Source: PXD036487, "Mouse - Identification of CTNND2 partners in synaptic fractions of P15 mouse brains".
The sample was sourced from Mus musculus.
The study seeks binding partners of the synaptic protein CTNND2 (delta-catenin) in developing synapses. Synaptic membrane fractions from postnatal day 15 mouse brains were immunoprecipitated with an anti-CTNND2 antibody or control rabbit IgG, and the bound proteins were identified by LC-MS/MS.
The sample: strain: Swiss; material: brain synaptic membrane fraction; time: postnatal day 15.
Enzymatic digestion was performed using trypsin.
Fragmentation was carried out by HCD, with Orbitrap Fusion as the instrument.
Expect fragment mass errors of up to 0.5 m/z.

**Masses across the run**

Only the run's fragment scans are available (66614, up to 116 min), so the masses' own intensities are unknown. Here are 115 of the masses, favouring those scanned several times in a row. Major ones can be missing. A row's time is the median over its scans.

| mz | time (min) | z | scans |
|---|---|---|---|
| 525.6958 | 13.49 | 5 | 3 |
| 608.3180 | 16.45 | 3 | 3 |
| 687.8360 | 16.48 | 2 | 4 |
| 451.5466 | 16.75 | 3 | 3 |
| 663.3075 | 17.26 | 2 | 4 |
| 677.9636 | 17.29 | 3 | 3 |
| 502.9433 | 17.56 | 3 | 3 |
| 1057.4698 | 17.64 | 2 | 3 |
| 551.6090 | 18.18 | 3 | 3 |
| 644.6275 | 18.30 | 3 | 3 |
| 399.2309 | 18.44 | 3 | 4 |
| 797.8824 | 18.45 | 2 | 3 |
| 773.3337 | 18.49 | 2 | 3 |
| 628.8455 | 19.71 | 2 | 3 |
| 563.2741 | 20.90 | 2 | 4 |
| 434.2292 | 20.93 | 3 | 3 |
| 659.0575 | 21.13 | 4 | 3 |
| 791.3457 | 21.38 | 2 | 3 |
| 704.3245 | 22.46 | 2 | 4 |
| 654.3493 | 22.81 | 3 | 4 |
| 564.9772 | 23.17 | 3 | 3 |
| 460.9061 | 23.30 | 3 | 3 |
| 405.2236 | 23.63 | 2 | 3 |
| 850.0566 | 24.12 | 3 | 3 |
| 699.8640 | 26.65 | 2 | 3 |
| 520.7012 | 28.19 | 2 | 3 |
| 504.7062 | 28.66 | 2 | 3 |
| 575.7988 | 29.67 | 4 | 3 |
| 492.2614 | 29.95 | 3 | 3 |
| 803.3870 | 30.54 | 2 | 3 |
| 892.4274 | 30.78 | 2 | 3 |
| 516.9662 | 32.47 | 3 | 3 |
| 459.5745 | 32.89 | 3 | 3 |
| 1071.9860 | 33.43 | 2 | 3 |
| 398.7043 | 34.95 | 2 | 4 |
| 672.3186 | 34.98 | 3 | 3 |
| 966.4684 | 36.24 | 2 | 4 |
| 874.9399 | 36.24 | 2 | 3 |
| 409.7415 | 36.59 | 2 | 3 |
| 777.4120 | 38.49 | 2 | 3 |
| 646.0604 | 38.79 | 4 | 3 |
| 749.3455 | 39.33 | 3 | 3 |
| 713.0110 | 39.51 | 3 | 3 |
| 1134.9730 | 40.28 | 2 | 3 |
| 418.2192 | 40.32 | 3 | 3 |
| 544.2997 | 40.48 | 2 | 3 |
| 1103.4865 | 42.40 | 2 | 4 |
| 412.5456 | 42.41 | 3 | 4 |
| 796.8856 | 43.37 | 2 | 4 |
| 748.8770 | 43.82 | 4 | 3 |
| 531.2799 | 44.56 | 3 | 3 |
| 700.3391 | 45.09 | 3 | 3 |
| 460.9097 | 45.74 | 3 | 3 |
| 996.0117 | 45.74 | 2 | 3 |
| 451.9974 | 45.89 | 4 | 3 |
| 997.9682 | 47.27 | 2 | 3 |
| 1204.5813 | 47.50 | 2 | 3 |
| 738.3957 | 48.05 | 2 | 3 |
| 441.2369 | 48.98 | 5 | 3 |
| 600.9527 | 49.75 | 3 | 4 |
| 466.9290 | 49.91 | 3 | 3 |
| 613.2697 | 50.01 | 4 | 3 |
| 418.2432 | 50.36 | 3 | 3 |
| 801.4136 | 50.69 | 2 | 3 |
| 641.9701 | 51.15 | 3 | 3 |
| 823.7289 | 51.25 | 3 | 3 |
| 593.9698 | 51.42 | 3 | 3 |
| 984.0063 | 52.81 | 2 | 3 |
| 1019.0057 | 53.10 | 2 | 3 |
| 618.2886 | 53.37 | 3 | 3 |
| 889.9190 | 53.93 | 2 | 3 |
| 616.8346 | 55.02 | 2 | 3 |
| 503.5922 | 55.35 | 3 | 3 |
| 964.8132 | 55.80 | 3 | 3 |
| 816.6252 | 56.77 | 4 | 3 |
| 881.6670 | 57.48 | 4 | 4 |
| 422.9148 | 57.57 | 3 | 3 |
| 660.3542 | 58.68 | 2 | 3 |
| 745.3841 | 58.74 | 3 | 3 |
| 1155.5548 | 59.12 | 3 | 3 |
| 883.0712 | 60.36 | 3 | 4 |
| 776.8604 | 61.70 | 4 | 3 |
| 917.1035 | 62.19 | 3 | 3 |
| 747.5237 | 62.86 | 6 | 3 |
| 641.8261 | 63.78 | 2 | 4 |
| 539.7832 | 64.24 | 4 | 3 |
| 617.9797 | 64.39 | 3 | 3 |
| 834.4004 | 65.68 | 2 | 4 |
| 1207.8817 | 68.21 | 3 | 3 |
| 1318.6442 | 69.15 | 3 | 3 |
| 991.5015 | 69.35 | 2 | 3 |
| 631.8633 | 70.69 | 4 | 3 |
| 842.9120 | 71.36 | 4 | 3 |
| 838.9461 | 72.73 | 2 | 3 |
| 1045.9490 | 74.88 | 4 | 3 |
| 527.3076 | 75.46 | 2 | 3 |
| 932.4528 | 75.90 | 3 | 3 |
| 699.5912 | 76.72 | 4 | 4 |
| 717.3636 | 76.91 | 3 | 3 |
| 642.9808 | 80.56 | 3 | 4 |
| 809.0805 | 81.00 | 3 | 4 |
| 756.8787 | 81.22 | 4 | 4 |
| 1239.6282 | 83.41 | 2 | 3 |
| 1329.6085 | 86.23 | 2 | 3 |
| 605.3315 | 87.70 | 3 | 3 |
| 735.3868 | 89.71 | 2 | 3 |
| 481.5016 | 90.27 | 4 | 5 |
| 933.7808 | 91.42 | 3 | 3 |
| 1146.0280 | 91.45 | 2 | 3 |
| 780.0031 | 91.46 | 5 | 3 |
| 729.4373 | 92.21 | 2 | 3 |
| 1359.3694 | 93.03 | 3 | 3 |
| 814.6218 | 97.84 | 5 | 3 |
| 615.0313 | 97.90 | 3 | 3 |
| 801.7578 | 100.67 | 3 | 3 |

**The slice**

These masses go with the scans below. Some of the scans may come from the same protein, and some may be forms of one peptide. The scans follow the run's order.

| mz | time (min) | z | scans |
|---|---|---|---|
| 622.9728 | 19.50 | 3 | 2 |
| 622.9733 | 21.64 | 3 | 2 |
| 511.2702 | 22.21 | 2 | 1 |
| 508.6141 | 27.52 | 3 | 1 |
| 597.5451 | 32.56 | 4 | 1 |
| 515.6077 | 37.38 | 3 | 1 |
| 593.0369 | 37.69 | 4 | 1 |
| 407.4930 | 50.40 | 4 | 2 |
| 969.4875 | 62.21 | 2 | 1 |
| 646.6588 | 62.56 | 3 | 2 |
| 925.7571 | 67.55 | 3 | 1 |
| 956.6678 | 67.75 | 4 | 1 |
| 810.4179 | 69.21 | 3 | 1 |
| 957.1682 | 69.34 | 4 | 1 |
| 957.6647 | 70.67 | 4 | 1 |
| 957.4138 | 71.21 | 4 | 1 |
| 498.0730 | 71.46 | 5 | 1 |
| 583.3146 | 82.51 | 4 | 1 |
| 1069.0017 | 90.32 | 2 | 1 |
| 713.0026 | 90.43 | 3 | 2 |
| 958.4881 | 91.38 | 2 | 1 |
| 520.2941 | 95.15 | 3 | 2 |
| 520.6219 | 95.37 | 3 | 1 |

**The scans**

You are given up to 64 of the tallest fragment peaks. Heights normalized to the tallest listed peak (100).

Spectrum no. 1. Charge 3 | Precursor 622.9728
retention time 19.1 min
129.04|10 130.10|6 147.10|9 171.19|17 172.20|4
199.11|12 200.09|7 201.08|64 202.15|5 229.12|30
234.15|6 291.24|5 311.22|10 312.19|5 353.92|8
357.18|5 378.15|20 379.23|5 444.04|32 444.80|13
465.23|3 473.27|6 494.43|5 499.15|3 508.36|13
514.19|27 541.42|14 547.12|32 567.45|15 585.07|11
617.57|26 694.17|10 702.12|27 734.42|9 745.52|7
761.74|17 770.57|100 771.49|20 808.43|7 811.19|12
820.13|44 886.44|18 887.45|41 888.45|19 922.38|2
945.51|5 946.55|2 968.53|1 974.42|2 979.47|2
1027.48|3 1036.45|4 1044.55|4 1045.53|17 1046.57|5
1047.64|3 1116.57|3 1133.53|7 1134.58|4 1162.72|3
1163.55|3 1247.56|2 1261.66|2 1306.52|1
Ions assigned: 147.10 -> y1, 234.15 -> y2, 291.24 -> y3, 378.15 -> y4, 694.17 -> y7, 922.38 -> y9, 979.47 -> y10, 1036.45 -> y11, 1133.53 -> y12, 567.45 -> y12^2, 702.12 -> y14^2, 770.57 -> y15^2, 514.19 -> y15^3, 820.13 -> y16^2, 547.12 -> y16^3, 229.12 -> b2, 465.23 -> b4, 311.22 -> b5^2, 734.42 -> b6, 945.51 -> b9, 473.27 -> b9^2, 745.52 -> b14^2, 129.04 -> y1-H2O, 201.08 -> a2, 761.74 -> y15-H2O^2 or y15-NH3^2, 811.19 -> y16-H2O^2 or y16-NH3^2, 379.23 -> y4 isotope, 946.55 -> b9 isotope, 1134.58 -> y12 isotope
Possible identities: {"DLVHRLPGGNNSNN(+0.98)SGSK": 0.65, "DLVHRLPGGNNSN(+0.98)NSGSK": 0.20, "DLVHRLPGGNN(+0.98)SNNSGSK": 0.10}
These differ only in where the modification sits.
From: Catenin delta-2 (Ctnnd2, O35927)

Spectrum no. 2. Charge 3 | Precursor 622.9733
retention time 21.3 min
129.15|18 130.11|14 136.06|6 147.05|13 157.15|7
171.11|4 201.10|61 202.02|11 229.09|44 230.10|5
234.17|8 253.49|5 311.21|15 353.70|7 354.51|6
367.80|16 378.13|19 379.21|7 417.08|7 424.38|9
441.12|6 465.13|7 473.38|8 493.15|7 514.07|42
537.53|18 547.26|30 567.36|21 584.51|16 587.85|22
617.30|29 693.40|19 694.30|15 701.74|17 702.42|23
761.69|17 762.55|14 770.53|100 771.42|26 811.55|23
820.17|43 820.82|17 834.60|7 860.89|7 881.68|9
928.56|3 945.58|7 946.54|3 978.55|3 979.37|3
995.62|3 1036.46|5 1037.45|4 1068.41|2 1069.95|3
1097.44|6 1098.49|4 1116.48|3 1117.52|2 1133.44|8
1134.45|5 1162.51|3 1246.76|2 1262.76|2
Ions assigned: 147.05 -> y1, 234.17 -> y2, 378.13 -> y4, 693.40 -> y7, 1036.46 -> y11, 1133.44 -> y12, 567.36 -> y12^2, 701.74 -> y14^2, 770.53 -> y15^2, 514.07 -> y15^3, 820.17 -> y16^2, 547.26 -> y16^3, 229.09 -> b2, 465.13 -> b4, 311.21 -> b5^2, 367.80 -> b6^2, 945.58 -> b9, 473.38 -> b9^2, 587.85 -> b11^2, 860.89 -> b17^2, 129.15 -> y1-H2O, 1116.48 -> y12-NH3, 928.56 -> b9-NH3, 201.10 -> a2, 761.69 -> y15-H2O^2 or y15-NH3^2, 617.30 -> precursor-H2O^3, 379.21 -> y4 isotope, 946.54 -> b9 isotope, 1037.45 -> y11 isotope, 1117.52 -> y12-NH3 isotope, 1134.45 -> y12 isotope
Possible identities: {"DLVHRLPGGNN(+0.98)SNNSGSK": 0.45, "DLVHRLPGGNNSNN(+0.98)SGSK": 0.35, "DLVHRLPGGN(+0.98)NSNNSGSK": 0.15}
These differ only in where the modification sits.
From: Catenin delta-2 (Ctnnd2, O35927)

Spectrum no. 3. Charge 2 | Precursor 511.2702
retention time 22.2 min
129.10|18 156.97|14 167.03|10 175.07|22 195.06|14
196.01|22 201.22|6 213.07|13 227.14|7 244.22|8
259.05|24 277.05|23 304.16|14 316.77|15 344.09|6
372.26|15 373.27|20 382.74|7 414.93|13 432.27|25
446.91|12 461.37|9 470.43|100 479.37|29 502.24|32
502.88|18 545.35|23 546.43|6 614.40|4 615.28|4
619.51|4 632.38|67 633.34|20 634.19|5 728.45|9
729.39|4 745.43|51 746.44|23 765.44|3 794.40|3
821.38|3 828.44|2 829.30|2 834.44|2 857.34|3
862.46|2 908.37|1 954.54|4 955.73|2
Ions assigned: 175.07 -> y1, 304.16 -> y2, 432.27 -> y3, 545.35 -> y4, 632.38 -> y5, 316.77 -> y5^2, 745.43 -> y6, 373.27 -> y6^2, 446.91 -> y7^2, 277.05 -> b2, 614.40 -> y5-H2O, 728.45 -> y6-NH3, 259.05 -> b2-H2O, 372.26 -> b3-H2O, 502.24 -> precursor-H2O^2, 546.43 -> y4 isotope, 633.34 -> y5 isotope, 729.39 -> y6-NH3 isotope, 746.44 -> y6 isotope
Possible identities: {"EM(+15.99)ISLKER": 0.99}
From: Catenin delta-2 (Ctnnd2, O35927)

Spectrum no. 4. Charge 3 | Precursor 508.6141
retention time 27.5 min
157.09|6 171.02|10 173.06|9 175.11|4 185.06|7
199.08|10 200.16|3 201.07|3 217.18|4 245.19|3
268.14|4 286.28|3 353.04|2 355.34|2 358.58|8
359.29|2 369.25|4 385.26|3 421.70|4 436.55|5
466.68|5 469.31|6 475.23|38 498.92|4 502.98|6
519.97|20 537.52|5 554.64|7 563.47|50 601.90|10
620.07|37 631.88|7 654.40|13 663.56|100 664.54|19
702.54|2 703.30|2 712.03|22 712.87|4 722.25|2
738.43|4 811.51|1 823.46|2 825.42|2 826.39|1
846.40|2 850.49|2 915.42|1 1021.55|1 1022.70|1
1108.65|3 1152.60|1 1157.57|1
Ions assigned: 175.11 -> y1, 421.70 -> y7^2, 519.97 -> y9^2, 563.47 -> y10^2, 620.07 -> y11^2, 663.56 -> y12^2, 712.03 -> y13^2, 475.23 -> y13^3, 199.08 -> b2, 286.28 -> b3, 157.09 -> y1-H2O, 385.26 -> y3-H2O, 1108.65 -> y10-NH3, 268.14 -> b3-H2O, 171.02 -> a2, 654.40 -> y12-H2O^2 or a7
Possible identities: {"TPSISPVRVSPNNR": 0.98}
From: Catenin delta-2 (Ctnnd2, O35927)

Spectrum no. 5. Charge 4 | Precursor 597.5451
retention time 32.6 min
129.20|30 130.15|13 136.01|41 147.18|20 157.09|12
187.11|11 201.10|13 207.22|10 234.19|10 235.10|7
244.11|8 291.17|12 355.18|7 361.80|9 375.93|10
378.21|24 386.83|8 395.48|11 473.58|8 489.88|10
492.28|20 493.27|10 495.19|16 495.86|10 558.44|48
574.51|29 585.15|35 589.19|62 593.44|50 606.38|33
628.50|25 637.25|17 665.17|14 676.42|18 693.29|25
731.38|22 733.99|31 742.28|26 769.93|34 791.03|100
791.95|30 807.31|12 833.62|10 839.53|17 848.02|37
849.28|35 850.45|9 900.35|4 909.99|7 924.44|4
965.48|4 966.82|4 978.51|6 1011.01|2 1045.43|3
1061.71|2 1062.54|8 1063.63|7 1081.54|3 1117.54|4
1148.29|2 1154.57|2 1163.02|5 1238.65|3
Ions assigned: 147.18 -> y1, 234.19 -> y2, 291.17 -> y3, 378.21 -> y4, 492.28 -> y5, 606.38 -> y6, 693.29 -> y7, 807.31 -> y8, 978.51 -> y10, 769.93 -> y15^2, 637.25 -> b5, 375.93 -> b6^2, 628.50 -> b10^2, 733.99 -> b13^2, 791.03 -> b14^2, 848.02 -> b15^2, 129.20 -> y1-H2O, 924.44 -> y18-H2O^2, 1238.65 -> b10-NH3, 489.88 -> y10^2 or b13^3, 593.44 -> precursor-H2O^4, 136.01 -> immonium Y
Possible identities: {"YAMRDLVHRLPGGNNSNNSGSK": 0.99}
From: Catenin delta-2 (Ctnnd2, O35927)

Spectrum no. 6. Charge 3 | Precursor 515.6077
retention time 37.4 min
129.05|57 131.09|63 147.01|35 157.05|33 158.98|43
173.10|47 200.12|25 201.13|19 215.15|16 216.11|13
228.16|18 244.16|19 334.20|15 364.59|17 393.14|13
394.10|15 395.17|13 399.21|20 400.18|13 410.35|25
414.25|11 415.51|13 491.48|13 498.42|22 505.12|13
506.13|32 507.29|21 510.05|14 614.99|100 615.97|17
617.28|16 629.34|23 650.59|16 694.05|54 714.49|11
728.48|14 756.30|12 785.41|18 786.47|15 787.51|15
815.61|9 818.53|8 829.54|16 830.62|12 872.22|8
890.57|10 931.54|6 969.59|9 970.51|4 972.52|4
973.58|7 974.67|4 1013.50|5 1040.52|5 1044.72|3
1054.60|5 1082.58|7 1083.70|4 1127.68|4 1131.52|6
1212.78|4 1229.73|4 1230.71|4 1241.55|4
Ions assigned: 147.01 -> y1, 973.58 -> y8, 1131.52 -> y10, 614.99 -> y11^2, 410.35 -> y11^3, 650.59 -> y12^2, 694.05 -> y13^2, 158.98 -> b2, 414.25 -> b5, 129.05 -> y1-H2O, 228.16 -> b3-H2O, 131.09 -> a2, 974.67 -> y8 isotope
Possible identities: {"SASAPASPREMISLK": 0.99}
From: Catenin delta-2 (Ctnnd2, O35927)

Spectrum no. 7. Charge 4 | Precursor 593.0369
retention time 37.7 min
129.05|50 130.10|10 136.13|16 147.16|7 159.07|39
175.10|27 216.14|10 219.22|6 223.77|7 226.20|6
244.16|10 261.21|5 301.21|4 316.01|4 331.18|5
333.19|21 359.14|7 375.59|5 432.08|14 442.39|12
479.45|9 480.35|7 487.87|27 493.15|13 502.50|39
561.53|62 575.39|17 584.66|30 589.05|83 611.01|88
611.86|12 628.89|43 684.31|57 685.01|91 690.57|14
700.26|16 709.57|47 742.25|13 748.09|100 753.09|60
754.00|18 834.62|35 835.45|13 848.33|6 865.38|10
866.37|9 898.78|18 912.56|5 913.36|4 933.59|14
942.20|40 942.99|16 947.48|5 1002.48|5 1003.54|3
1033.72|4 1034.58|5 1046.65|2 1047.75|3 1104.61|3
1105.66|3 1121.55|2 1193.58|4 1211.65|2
Ions assigned: 175.10 -> y1, 223.77 -> y3^2, 575.39 -> y4, 1121.55 -> y10, 561.53 -> y10^2, 611.01 -> y11^2, 684.31 -> y12^2, 753.09 -> y13^2, 502.50 -> y13^3, 834.62 -> y14^2, 898.78 -> y15^2, 942.20 -> y16^2, 690.57 -> y17^3, 709.57 -> y18^3, 244.16 -> b2, 301.21 -> b3, 865.38 -> b7, 1002.48 -> b8, 1104.61 -> y10-NH3, 226.20 -> b2-H2O, 848.33 -> b7-NH3, 216.14 -> a2, 136.13 -> immonium Y, 159.07 -> immonium W, 1003.54 -> b8 isotope
Possible identities: {"KDGWSQYHFVASSSTIERDR": 0.99}
From: Catenin delta-2 (Ctnnd2, O35927)

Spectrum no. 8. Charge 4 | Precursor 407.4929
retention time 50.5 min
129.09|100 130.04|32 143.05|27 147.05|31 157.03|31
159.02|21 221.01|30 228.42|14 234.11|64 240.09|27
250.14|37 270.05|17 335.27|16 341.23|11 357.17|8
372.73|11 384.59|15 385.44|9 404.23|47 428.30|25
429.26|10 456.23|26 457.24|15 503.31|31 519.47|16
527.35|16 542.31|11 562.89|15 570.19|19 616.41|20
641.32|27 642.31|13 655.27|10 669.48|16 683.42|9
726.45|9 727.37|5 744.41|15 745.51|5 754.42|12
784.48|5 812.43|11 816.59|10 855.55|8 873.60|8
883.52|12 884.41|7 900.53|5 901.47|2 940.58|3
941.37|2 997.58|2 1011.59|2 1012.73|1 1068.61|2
Ions assigned: 147.05 -> y1, 234.11 -> y2, 404.23 -> y4, 503.31 -> y5, 616.41 -> y6, 744.41 -> y7, 372.73 -> y7^2, 873.60 -> y8, 519.47 -> y15^3, 341.23 -> b3, 456.23 -> b4, 527.35 -> b5, 641.32 -> b7, 754.42 -> b8, 883.52 -> b9, 1011.59 -> b10, 562.89 -> b11^2, 129.09 -> y1-H2O, 726.45 -> y7-H2O, 855.55 -> y8-H2O, 157.03 -> a2, 642.31 -> b7 isotope, 727.37 -> y7-H2O isotope, 745.51 -> y7 isotope, 884.41 -> b9 isotope, 1012.73 -> b10 isotope
Possible identities: {"ALRDAGGIEKLVGISK": 0.99}
From: Catenin delta-2 (Ctnnd2, O35927)

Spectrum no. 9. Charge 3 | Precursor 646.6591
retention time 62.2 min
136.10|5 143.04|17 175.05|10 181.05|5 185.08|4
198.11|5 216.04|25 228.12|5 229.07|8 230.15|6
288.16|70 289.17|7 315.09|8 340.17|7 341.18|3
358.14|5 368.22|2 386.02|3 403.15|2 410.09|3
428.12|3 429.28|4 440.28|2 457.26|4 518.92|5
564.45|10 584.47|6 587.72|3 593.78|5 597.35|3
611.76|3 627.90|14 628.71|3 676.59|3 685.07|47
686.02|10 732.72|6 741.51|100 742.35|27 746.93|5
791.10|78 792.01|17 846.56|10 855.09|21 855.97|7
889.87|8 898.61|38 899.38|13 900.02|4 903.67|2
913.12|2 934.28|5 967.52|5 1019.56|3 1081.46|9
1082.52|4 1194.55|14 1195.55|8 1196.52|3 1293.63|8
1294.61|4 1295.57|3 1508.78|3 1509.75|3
Ions assigned: 175.05 -> y1, 288.16 -> y2, 403.15 -> y3, 518.92 -> y7^2, 584.47 -> y8^2, 627.90 -> y9^2, 685.07 -> y10^2, 741.51 -> y11^2, 791.10 -> y12^2, 855.09 -> y13^2, 898.61 -> y14^2, 934.28 -> y15^2, 143.04 -> b2, 358.14 -> b4, 457.26 -> b5, 1019.56 -> y7-NH3, 564.45 -> y13-H2O^3, 340.17 -> b4-H2O, 440.28 -> b5-NH3, 889.87 -> y14-NH3^2 or y14-H2O^2, 136.10 -> immonium Y
Possible identities: {"AASQVLNSMWQYRDLR": 0.99}
From: Catenin delta-2 (Ctnnd2, O35927)

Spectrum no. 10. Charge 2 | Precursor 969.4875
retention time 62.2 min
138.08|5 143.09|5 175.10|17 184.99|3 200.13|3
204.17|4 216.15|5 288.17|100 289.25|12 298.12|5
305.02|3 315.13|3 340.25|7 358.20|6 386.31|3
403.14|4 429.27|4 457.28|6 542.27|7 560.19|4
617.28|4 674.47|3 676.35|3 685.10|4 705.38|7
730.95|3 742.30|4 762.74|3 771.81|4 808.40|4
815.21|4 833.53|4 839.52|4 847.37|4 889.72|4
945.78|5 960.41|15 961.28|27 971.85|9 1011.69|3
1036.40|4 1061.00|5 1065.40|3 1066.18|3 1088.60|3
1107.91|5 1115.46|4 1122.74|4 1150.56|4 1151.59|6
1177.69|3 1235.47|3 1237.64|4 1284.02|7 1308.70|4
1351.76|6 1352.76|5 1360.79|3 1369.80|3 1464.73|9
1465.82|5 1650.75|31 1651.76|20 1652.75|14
Same neutral mass as scan 9, at another charge and at about the same time. The peaks in common include that scan's b2, b4, b5, y1, y2 and y3.
Ions assigned: 175.10 -> y1, 288.17 -> y2, 403.14 -> y3, 1036.40 -> y7, 143.09 -> b2, 358.20 -> b4, 457.28 -> b5, 1088.60 -> b10, 1650.75 -> b14, 705.38 -> y5-NH3, 1150.56 -> y8-NH3, 1237.64 -> y9-NH3, 1464.73 -> y11-NH3, 340.25 -> b4-H2O, 429.27 -> a5, 960.41 -> precursor-H2O^2, 961.28 -> precursor-NH3^2, 1465.82 -> y11-NH3 isotope, 1651.76 -> b14 isotope
Possible identities: {"AASQVLNSMWQYRDLR": 0.99}
From: Catenin delta-2 (Ctnnd2, O35927)

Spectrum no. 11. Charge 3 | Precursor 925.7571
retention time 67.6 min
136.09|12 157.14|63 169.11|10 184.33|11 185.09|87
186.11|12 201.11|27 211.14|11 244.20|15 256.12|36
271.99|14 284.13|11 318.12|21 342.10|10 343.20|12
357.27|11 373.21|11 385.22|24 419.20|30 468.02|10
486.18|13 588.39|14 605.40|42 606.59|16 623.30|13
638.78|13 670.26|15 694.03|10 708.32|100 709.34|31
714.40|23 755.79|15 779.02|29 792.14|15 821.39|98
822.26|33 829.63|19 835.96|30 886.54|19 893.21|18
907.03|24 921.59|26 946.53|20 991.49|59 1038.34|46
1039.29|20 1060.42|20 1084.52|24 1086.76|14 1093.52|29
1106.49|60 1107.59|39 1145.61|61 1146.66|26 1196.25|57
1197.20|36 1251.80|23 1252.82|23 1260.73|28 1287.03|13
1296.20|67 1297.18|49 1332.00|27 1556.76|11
Ions assigned: 318.12 -> y3, 419.20 -> y4, 605.40 -> y6, 708.32 -> y7, 821.39 -> y8, 468.02 -> y9^2, 991.49 -> y10, 1106.49 -> y11, 1038.34 -> y20^2, 1145.61 -> y22^2, 1196.25 -> y23^2, 1260.73 -> y24^2, 1296.20 -> y25^2, 1332.00 -> y26^2, 185.09 -> b2, 256.12 -> b3, 385.22 -> b4, 486.18 -> b5, 886.54 -> b9, 714.40 -> b14^2, 1556.76 -> b15, 779.02 -> b15^2, 893.21 -> b17^2, 921.59 -> b18^2, 157.14 -> a2, 1287.03 -> b25^2 or y25-H2O^2, 606.59 -> y6 isotope, 709.34 -> y7 isotope, 822.26 -> y8 isotope, 1107.59 -> y11 isotope
Possible identities: {"LAAETSQGQHMGTDELDGLLCGETNGK": 0.99}
From: Catenin delta-2 (Ctnnd2, O35927)

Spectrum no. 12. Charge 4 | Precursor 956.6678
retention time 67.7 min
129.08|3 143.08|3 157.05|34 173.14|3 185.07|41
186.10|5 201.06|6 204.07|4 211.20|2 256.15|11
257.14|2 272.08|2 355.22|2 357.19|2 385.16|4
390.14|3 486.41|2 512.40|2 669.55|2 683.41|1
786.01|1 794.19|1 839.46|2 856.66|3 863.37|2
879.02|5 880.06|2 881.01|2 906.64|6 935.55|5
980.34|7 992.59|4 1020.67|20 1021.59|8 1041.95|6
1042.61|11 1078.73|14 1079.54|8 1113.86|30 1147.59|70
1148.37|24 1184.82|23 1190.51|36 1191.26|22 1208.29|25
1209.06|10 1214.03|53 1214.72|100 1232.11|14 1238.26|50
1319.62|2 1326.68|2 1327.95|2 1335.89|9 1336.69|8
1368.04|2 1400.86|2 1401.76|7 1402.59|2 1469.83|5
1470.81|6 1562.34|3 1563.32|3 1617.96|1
Ions assigned: 204.07 -> y2, 390.14 -> y3, 980.34 -> y28^3, 1562.34 -> y30^2, 1041.95 -> y30^3, 1147.59 -> y33^3, 1190.51 -> y34^3, 1214.03 -> y35^3, 185.07 -> b2, 256.15 -> b3, 385.16 -> b4, 129.08 -> y1-H2O, 1191.26 -> y23-H2O^2, 157.05 -> a2, 357.19 -> a4, 1078.73 -> y21^2 or y31-H2O^3, 1113.86 -> b22^2 or y32^3
Possible identities: {"LAAETSQGQHM(+15.99)GTD(-18.01)ELDGLLCGETNGKDTESSGCWGK": 0.10, "LAAETSQGQHM(+15.99)GTDE(-18.01)LDGLLCGETNGKDTESSGCWGK": 0.10, "LAAETSQGQHM(+15.99)GTDELD(-18.01)GLLCGETNGKDTESSGCWGK": 0.05, "LAAETSQGQHM(+15.99)GT(-18.01)DELDGLLCGETNGKDTESSGCWGK": 0.05}
These differ only in where the modification sits.
From: Catenin delta-2 (Ctnnd2, O35927), if the peptide is right

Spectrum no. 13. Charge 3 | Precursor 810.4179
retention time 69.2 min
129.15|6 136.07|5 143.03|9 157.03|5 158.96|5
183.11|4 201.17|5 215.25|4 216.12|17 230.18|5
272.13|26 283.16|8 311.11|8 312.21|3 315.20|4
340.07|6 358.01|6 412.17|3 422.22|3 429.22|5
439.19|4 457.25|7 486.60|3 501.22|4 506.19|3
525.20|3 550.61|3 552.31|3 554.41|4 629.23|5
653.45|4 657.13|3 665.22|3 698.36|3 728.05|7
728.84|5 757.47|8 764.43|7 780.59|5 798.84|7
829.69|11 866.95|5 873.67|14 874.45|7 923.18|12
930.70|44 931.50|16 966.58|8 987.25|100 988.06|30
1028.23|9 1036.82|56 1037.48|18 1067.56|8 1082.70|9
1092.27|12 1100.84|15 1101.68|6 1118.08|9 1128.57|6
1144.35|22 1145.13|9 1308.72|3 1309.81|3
Against scan 10, this peptide measures about 491.27 Da heavier. The peaks in common include that scan's b2, b4 and b5.
Ions assigned: 764.43 -> y11^2, 829.69 -> y12^2, 930.70 -> y14^2, 987.25 -> y15^2, 1036.82 -> y16^2, 1100.84 -> y17^2, 1144.35 -> y18^2, 143.03 -> b2, 230.18 -> b3, 358.01 -> b4, 457.25 -> b5, 129.15 -> y1-H2O, 340.07 -> b4-H2O, 439.19 -> b5-H2O, 552.31 -> b6-H2O, 873.67 -> y13^2 or b15-H2O^2, 136.07 -> immonium Y, 158.96 -> immonium W
Possible identities: {"AASQVLNSMWQYRDLRSLYK": 0.90}
From: Catenin delta-2 (Ctnnd2, O35927)

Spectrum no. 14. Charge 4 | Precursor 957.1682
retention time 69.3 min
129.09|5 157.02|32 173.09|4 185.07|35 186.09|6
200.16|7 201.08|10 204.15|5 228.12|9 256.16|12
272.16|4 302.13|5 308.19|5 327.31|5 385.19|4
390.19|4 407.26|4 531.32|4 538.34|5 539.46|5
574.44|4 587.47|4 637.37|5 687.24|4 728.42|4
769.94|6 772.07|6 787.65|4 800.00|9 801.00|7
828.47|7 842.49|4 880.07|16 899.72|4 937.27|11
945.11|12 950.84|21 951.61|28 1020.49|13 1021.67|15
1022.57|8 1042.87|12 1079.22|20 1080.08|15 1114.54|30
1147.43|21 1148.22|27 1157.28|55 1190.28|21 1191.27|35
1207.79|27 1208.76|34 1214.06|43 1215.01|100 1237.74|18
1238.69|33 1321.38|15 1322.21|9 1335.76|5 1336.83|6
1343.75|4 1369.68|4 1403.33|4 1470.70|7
Relative to scan 11, the neutral mass is about 1050.39 Da heavier. Shared peaks include scan 11's b2, b3 and b4.
Ions assigned: 204.15 -> y2, 390.19 -> y3, 637.37 -> y6, 800.00 -> y15^2, 828.47 -> y16^2, 880.07 -> y17^2, 1021.67 -> y20^2, 1079.22 -> y21^2, 1336.83 -> y26^2, 1470.70 -> y28^2, 1042.87 -> y30^3, 1148.22 -> y33^3, 1215.01 -> y35^3, 1238.69 -> y36^3, 185.07 -> b2, 256.16 -> b3, 385.19 -> b4, 1114.54 -> b22^2, 129.09 -> y1-H2O, 937.27 -> y9-NH3, 157.02 -> a2, 228.12 -> a3, 1191.27 -> y34^3 or y23-H2O^2
Possible identities: {"LAAETSQGQHMGTDELDGLLCGETNGKDTESSGCWGK": 0.90}
From: Catenin delta-2 (Ctnnd2, O35927)

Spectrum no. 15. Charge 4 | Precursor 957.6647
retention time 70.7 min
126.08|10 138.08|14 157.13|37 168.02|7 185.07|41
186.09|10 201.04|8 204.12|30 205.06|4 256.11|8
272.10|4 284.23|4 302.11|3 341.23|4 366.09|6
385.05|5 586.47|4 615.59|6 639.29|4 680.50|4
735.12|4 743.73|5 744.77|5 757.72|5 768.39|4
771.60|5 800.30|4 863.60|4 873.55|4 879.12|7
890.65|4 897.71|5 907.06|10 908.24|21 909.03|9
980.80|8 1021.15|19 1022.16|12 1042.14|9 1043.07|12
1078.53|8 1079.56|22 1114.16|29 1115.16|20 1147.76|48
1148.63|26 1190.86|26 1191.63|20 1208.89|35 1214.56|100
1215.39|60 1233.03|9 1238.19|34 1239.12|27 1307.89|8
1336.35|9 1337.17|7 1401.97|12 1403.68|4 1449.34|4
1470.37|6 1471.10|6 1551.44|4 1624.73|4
Ions assigned: 204.12 -> y2, 800.30 -> y15^2, 1079.56 -> y21^2, 757.72 -> y22^3, 1471.10 -> y28^2, 1043.07 -> y30^3, 185.07 -> b2, 256.11 -> b3, 385.05 -> b4, 1208.89 -> b35^3, 157.13 -> a2
Possible identities: {"LAAETSQGQHMGTDELDGLLCGETN(+0.98)GKDTESSGCWGK with an M+1 precursor": 0.85}
From: Catenin delta-2 (Ctnnd2, O35927)

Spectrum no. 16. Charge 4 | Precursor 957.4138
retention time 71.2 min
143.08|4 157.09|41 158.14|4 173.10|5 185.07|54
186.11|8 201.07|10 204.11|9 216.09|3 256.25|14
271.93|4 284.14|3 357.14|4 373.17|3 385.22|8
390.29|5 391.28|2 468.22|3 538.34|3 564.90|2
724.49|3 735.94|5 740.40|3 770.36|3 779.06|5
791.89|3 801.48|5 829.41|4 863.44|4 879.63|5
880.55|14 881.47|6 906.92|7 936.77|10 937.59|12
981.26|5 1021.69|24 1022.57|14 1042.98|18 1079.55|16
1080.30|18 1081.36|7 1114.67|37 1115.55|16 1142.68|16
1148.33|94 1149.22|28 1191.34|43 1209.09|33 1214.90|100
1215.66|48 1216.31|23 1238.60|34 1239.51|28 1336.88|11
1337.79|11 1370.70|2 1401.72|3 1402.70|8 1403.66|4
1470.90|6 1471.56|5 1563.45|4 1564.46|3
Compared with scan 14, this peptide measures about 0.98 Da heavier. The peaks in common include that scan's y17^2, y20^2, y21^2, y26^2, y30^3, y33^3, y35^3 and y36^3.
Ions assigned: 204.11 -> y2, 390.29 -> y3, 724.49 -> y7, 735.94 -> y14^2, 880.55 -> y17^2, 936.77 -> y18^2, 1021.69 -> y20^2, 1079.55 -> y21^2, 1336.88 -> y26^2, 1402.70 -> y27^2, 981.26 -> y28^3, 1042.98 -> y30^3, 1148.33 -> y33^3, 1191.34 -> y34^3, 1214.90 -> y35^3, 1238.60 -> y36^3, 185.07 -> b2, 256.25 -> b3, 385.22 -> b4, 779.06 -> b15^2, 373.17 -> y3-NH3, 468.22 -> b5-H2O, 740.40 -> b8-H2O, 1370.70 -> b27-H2O^2, 157.09 -> a2, 1114.67 -> b22^2 or y32^3
Possible identities: {"LAAETSQGQHMGTDELDGLLCGETN(+0.98)GKDTESSGCWGK": 0.80}
From: Catenin delta-2 (Ctnnd2, O35927), if the peptide is right

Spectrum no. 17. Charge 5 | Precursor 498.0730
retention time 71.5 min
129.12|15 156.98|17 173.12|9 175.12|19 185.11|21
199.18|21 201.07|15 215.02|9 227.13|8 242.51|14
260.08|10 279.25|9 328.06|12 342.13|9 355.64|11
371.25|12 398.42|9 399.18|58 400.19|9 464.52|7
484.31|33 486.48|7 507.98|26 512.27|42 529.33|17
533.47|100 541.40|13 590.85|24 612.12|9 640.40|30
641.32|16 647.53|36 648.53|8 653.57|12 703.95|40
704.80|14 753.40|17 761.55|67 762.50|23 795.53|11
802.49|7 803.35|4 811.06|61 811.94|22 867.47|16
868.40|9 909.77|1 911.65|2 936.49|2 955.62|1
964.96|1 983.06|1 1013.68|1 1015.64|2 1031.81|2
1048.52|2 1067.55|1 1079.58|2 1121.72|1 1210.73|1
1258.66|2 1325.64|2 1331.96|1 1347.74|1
Ions assigned: 175.12 -> y1, 641.32 -> y5, 533.47 -> y8^2, 590.85 -> y9^2, 647.53 -> y10^2, 703.95 -> y11^2, 761.55 -> y12^2, 507.98 -> y12^3, 811.06 -> y13^2, 867.47 -> y14^2, 342.13 -> b3, 399.18 -> b4, 512.27 -> b5, 640.40 -> b6, 753.40 -> b7, 129.12 -> a1, 371.25 -> a4, 484.31 -> a5, 400.19 -> b4 isotope
Possible identities: {"RQGGIQLLVDLLDHRMTEVHR": 0.99}
From: Catenin delta-2 (Ctnnd2, O35927)

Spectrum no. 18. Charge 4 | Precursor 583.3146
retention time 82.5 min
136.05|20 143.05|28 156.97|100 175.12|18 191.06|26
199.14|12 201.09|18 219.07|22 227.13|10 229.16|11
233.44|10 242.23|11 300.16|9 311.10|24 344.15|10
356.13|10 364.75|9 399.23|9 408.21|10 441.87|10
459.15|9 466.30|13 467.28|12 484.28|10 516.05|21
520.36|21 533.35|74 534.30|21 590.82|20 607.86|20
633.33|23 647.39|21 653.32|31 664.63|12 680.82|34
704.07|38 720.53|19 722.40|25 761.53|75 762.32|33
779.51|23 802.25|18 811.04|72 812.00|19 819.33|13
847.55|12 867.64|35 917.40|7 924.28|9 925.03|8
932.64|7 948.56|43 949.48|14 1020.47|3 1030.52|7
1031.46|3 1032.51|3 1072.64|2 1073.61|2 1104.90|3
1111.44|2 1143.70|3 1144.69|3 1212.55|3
Compared with scan 17, this peptide measures about 156.10 Da lighter. The peaks in common include that scan's y1, y8^2, y9^2, y10^2, y11^2, y12^2, y13^2 and y14^2. Shifted by that mass: scan 17's b5 to 356.13 (b4 here), b6 to 484.28 (b5 here).
Ions assigned: 175.12 -> y1, 533.35 -> y8^2, 590.82 -> y9^2, 647.39 -> y10^2, 704.07 -> y11^2, 761.53 -> y12^2, 811.04 -> y13^2, 867.64 -> y14^2, 356.13 -> b4, 484.28 -> b5, 633.33 -> b12^2, 466.30 -> b5-H2O, 1020.47 -> b10-NH3, 156.97 -> y1-H2O or y2^2, 924.28 -> y15^2 or b9
Possible identities: {"QGGIQLLVDLLDHRMTEVHR": 0.99}
From: Catenin delta-2 (Ctnnd2, O35927)

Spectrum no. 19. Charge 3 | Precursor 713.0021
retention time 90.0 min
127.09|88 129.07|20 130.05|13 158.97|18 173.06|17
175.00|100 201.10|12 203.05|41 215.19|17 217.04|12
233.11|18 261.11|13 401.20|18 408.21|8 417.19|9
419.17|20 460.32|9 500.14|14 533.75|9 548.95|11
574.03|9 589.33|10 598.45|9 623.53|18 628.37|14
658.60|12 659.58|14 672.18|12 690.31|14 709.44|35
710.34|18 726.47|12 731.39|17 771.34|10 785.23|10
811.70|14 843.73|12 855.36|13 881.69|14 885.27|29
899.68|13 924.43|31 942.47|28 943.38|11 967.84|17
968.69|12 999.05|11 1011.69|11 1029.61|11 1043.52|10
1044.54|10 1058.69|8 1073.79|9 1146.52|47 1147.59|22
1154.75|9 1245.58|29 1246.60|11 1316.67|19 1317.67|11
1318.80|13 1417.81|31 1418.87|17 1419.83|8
Ions assigned: 460.32 -> y4, 589.33 -> y5, 726.47 -> y6, 1043.52 -> y9, 1146.52 -> y10, 574.03 -> y10^2, 1245.58 -> y11, 623.53 -> y11^2, 1316.67 -> y12, 1417.81 -> y13, 709.44 -> y13^2, 924.43 -> y17^2, 967.84 -> y18^2, 203.05 -> b2, 129.07 -> y1-H2O, 175.00 -> a2, 1147.59 -> y10 isotope, 1246.60 -> y11 isotope, 1317.67 -> y12 isotope, 1418.87 -> y13 isotope
Possible identities: {"AMSDDTVTAVCCTLHEVITK": 0.99}
From: Catenin delta-2 (Ctnnd2, O35927)

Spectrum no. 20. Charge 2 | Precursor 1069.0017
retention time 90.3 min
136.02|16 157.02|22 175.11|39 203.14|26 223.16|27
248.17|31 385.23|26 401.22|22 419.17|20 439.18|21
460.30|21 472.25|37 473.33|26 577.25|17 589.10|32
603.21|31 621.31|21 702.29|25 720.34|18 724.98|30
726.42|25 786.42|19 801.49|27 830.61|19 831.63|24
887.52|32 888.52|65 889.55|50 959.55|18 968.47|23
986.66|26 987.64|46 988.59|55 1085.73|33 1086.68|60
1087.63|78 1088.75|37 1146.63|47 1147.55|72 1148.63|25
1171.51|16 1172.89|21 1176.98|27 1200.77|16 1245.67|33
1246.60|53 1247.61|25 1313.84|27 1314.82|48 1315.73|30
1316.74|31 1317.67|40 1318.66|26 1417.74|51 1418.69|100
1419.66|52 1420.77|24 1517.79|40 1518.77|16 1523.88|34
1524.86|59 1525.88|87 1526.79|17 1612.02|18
Same neutral mass as scan 19, in a different charge state and at about the same time. Recurring here: that scan's b2, y4, y5, y6, y10, y11, y12 and y13.
Ions assigned: 248.17 -> y2, 460.30 -> y4, 589.10 -> y5, 726.42 -> y6, 1146.63 -> y10, 1245.67 -> y11, 1316.74 -> y12, 1417.74 -> y13, 203.14 -> b2, 621.31 -> b6, 720.34 -> b7, 603.21 -> b6-H2O, 702.29 -> b7-H2O, 175.11 -> a2
Possible identities: {"AMSDDTVTAVCCTLHEVITK": 0.99}
From: Catenin delta-2 (Ctnnd2, O35927)

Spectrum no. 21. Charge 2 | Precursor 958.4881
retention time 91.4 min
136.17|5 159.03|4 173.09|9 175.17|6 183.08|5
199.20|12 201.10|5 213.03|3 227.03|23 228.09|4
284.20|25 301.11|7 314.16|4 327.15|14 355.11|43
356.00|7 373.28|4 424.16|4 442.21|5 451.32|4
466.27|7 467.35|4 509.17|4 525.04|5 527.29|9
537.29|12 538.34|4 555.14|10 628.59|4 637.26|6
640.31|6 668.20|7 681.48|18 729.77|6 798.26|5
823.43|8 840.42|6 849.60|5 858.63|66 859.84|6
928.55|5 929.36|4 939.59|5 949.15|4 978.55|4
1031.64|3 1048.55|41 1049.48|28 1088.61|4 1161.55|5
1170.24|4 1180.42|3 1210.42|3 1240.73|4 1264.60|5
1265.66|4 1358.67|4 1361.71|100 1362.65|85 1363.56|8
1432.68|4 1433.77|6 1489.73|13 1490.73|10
Ions assigned: 175.17 -> y1, 451.32 -> y3, 637.26 -> y5, 823.43 -> y6, 1048.55 -> y8, 1161.55 -> y9, 1264.60 -> y10, 1361.71 -> y11, 681.48 -> y11^2, 1432.68 -> y12, 1489.73 -> y13, 858.63 -> y15^2, 201.10 -> b2, 555.14 -> b6, 183.08 -> b2-H2O, 466.27 -> b5-H2O, 537.29 -> b6-H2O, 173.09 -> a2, 527.29 -> a6, 840.42 -> a9, 136.17 -> immonium Y, 159.03 -> immonium W, 538.34 -> b6-H2O isotope, 1049.48 -> y8 isotope, 1265.66 -> y10 isotope, 1362.65 -> y11 isotope, 1490.73 -> y13 isotope
Possible identities: {"SLPEGAPCLPQWSVYIR": 0.99}
From: Catenin delta-2 (Ctnnd2, O35927)

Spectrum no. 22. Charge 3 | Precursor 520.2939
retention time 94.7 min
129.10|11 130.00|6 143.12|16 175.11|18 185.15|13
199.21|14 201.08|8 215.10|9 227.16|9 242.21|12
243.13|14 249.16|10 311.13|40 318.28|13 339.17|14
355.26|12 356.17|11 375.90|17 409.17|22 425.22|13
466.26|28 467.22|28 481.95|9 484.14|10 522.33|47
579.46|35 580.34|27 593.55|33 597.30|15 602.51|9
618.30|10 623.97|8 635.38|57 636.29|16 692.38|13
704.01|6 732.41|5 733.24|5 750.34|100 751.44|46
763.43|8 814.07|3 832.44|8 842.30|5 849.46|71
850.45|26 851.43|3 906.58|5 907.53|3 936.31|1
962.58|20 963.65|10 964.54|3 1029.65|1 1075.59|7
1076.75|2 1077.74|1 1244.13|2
Compared with scan 18, the neutral mass is about 771.37 Da lighter. Recurring here: that scan's b5 and y1. Shifted by that mass, divided by the ion's charge: scan 18's y11^2 to 318.28 (y5^2 here), y12^2 to 375.90 (y6^2 here), y13^2 to 425.22 (y7^2 here), y14^2 to 481.95 (y8^2 here).
Ions assigned: 175.11 -> y1, 409.17 -> y3, 522.33 -> y4, 635.38 -> y5, 318.28 -> y5^2, 750.34 -> y6, 375.90 -> y6^2, 849.46 -> y7, 425.22 -> y7^2, 962.58 -> y8, 481.95 -> y8^2, 1075.59 -> y9, 602.51 -> y10^2, 243.13 -> b3, 484.14 -> b5, 597.30 -> b6, 618.30 -> y5-NH3, 732.41 -> y6-H2O, 832.44 -> y7-NH3, 593.55 -> y10-H2O^2, 339.17 -> b4-NH3, 466.26 -> b5-H2O, 692.38 -> b7-H2O, 906.58 -> b9-H2O, 215.10 -> a3, 636.29 -> y5 isotope, 751.44 -> y6 isotope, 850.45 -> y7 isotope, 963.65 -> y8 isotope, 1076.75 -> y9 isotope
Possible identities: {"QGGIQLLVDLLD(-18.01)HR": 0.90}
From: Catenin delta-2 (Ctnnd2, O35927)

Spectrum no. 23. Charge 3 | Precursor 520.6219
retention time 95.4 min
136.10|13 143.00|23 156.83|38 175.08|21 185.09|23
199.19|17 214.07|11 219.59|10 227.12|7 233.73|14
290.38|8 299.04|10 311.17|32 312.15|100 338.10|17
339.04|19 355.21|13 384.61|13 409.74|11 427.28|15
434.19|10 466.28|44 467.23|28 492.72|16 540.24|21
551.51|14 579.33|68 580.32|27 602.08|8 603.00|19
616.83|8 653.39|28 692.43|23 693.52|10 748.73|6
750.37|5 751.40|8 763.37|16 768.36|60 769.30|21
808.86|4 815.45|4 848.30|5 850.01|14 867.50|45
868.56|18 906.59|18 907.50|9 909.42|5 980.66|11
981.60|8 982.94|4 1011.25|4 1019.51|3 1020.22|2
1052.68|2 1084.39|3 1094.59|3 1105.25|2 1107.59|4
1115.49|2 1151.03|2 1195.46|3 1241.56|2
Ions assigned: 175.08 -> y1, 312.15 -> y2, 156.83 -> y2^2, 427.28 -> y3, 214.07 -> y3^2, 540.24 -> y4, 653.39 -> y5, 768.36 -> y6, 384.61 -> y6^2, 867.50 -> y7, 434.19 -> y7^2, 980.66 -> y8, 339.04 -> b4, 750.37 -> y6-H2O, 751.40 -> y6-NH3, 338.10 -> b7-H2O^2, 311.17 -> a4, 769.30 -> y6 isotope, 868.56 -> y7 isotope, 981.60 -> y8 isotope
Possible identities: {"(-17.03)-QGGIQLLVDLLDHR": 0.99}
From: Catenin delta-2 (Ctnnd2, O35927)

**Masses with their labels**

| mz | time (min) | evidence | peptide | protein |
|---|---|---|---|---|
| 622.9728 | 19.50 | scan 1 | DLVHRLPGGNNSNN(+0.98)SGSK (site uncertain) | Ctnnd2 |
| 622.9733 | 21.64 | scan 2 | DLVHRLPGGNN(+0.98)SNNSGSK (site uncertain) | Ctnnd2 |
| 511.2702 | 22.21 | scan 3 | EM(+15.99)ISLKER | Ctnnd2 |
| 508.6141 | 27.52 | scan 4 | TPSISPVRVSPNNR | Ctnnd2 |
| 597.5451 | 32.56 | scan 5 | YAMRDLVHRLPGGNNSNNSGSK | Ctnnd2 |
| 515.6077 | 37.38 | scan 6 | SASAPASPREMISLK | Ctnnd2 |
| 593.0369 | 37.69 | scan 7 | KDGWSQYHFVASSSTIERDR | Ctnnd2 |
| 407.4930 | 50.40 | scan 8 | ALRDAGGIEKLVGISK | Ctnnd2 |
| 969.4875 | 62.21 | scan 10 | AASQVLNSMWQYRDLR | Ctnnd2 |
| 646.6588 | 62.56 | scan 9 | AASQVLNSMWQYRDLR | Ctnnd2 |
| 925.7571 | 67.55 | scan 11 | LAAETSQGQHMGTDELDGLLCGETNGK | Ctnnd2 |
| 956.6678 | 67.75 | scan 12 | LAAETSQGQHM(+15.99)GTD(-18.01)ELDGLLCGETNGKDTESSGCWGK (only a guess) | Ctnnd2, if the peptide is right |
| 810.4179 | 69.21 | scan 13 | AASQVLNSMWQYRDLRSLYK | Ctnnd2 |
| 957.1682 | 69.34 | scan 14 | LAAETSQGQHMGTDELDGLLCGETNGKDTESSGCWGK | Ctnnd2 |
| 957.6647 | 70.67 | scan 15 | LAAETSQGQHMGTDELDGLLCGETN(+0.98)GKDTESSGCWGK with an M+1 precursor | Ctnnd2 |
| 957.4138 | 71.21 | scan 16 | LAAETSQGQHMGTDELDGLLCGETN(+0.98)GKDTESSGCWGK (uncertain) | Ctnnd2, if the peptide is right |
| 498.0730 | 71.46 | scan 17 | RQGGIQLLVDLLDHRMTEVHR | Ctnnd2 |
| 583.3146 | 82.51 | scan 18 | QGGIQLLVDLLDHRMTEVHR | Ctnnd2 |
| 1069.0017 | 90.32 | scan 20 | AMSDDTVTAVCCTLHEVITK | Ctnnd2 |
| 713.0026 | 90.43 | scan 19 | AMSDDTVTAVCCTLHEVITK | Ctnnd2 |
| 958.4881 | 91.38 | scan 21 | SLPEGAPCLPQWSVYIR | Ctnnd2 |
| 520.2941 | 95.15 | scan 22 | QGGIQLLVDLLD(-18.01)HR | Ctnnd2 |
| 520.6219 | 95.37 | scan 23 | (-17.03)-QGGIQLLVDLLDHR | Ctnnd2 |

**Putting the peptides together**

- Scans 1, 2, 3, 4, 5, 6, 7, 8, 9, 10, 11, 13, 14, 15, 17, 18, 19, 20, 21, 22 and 23: 16 peptides of Catenin delta-2 (Ctnnd2, O35927). These scans cover residues 587-607, 772-808, 891-907, 954-995, 1002-1017, 1030-1069 and 1078-1108 of its 1247 residues. Scans 12 and 16 may belong here too.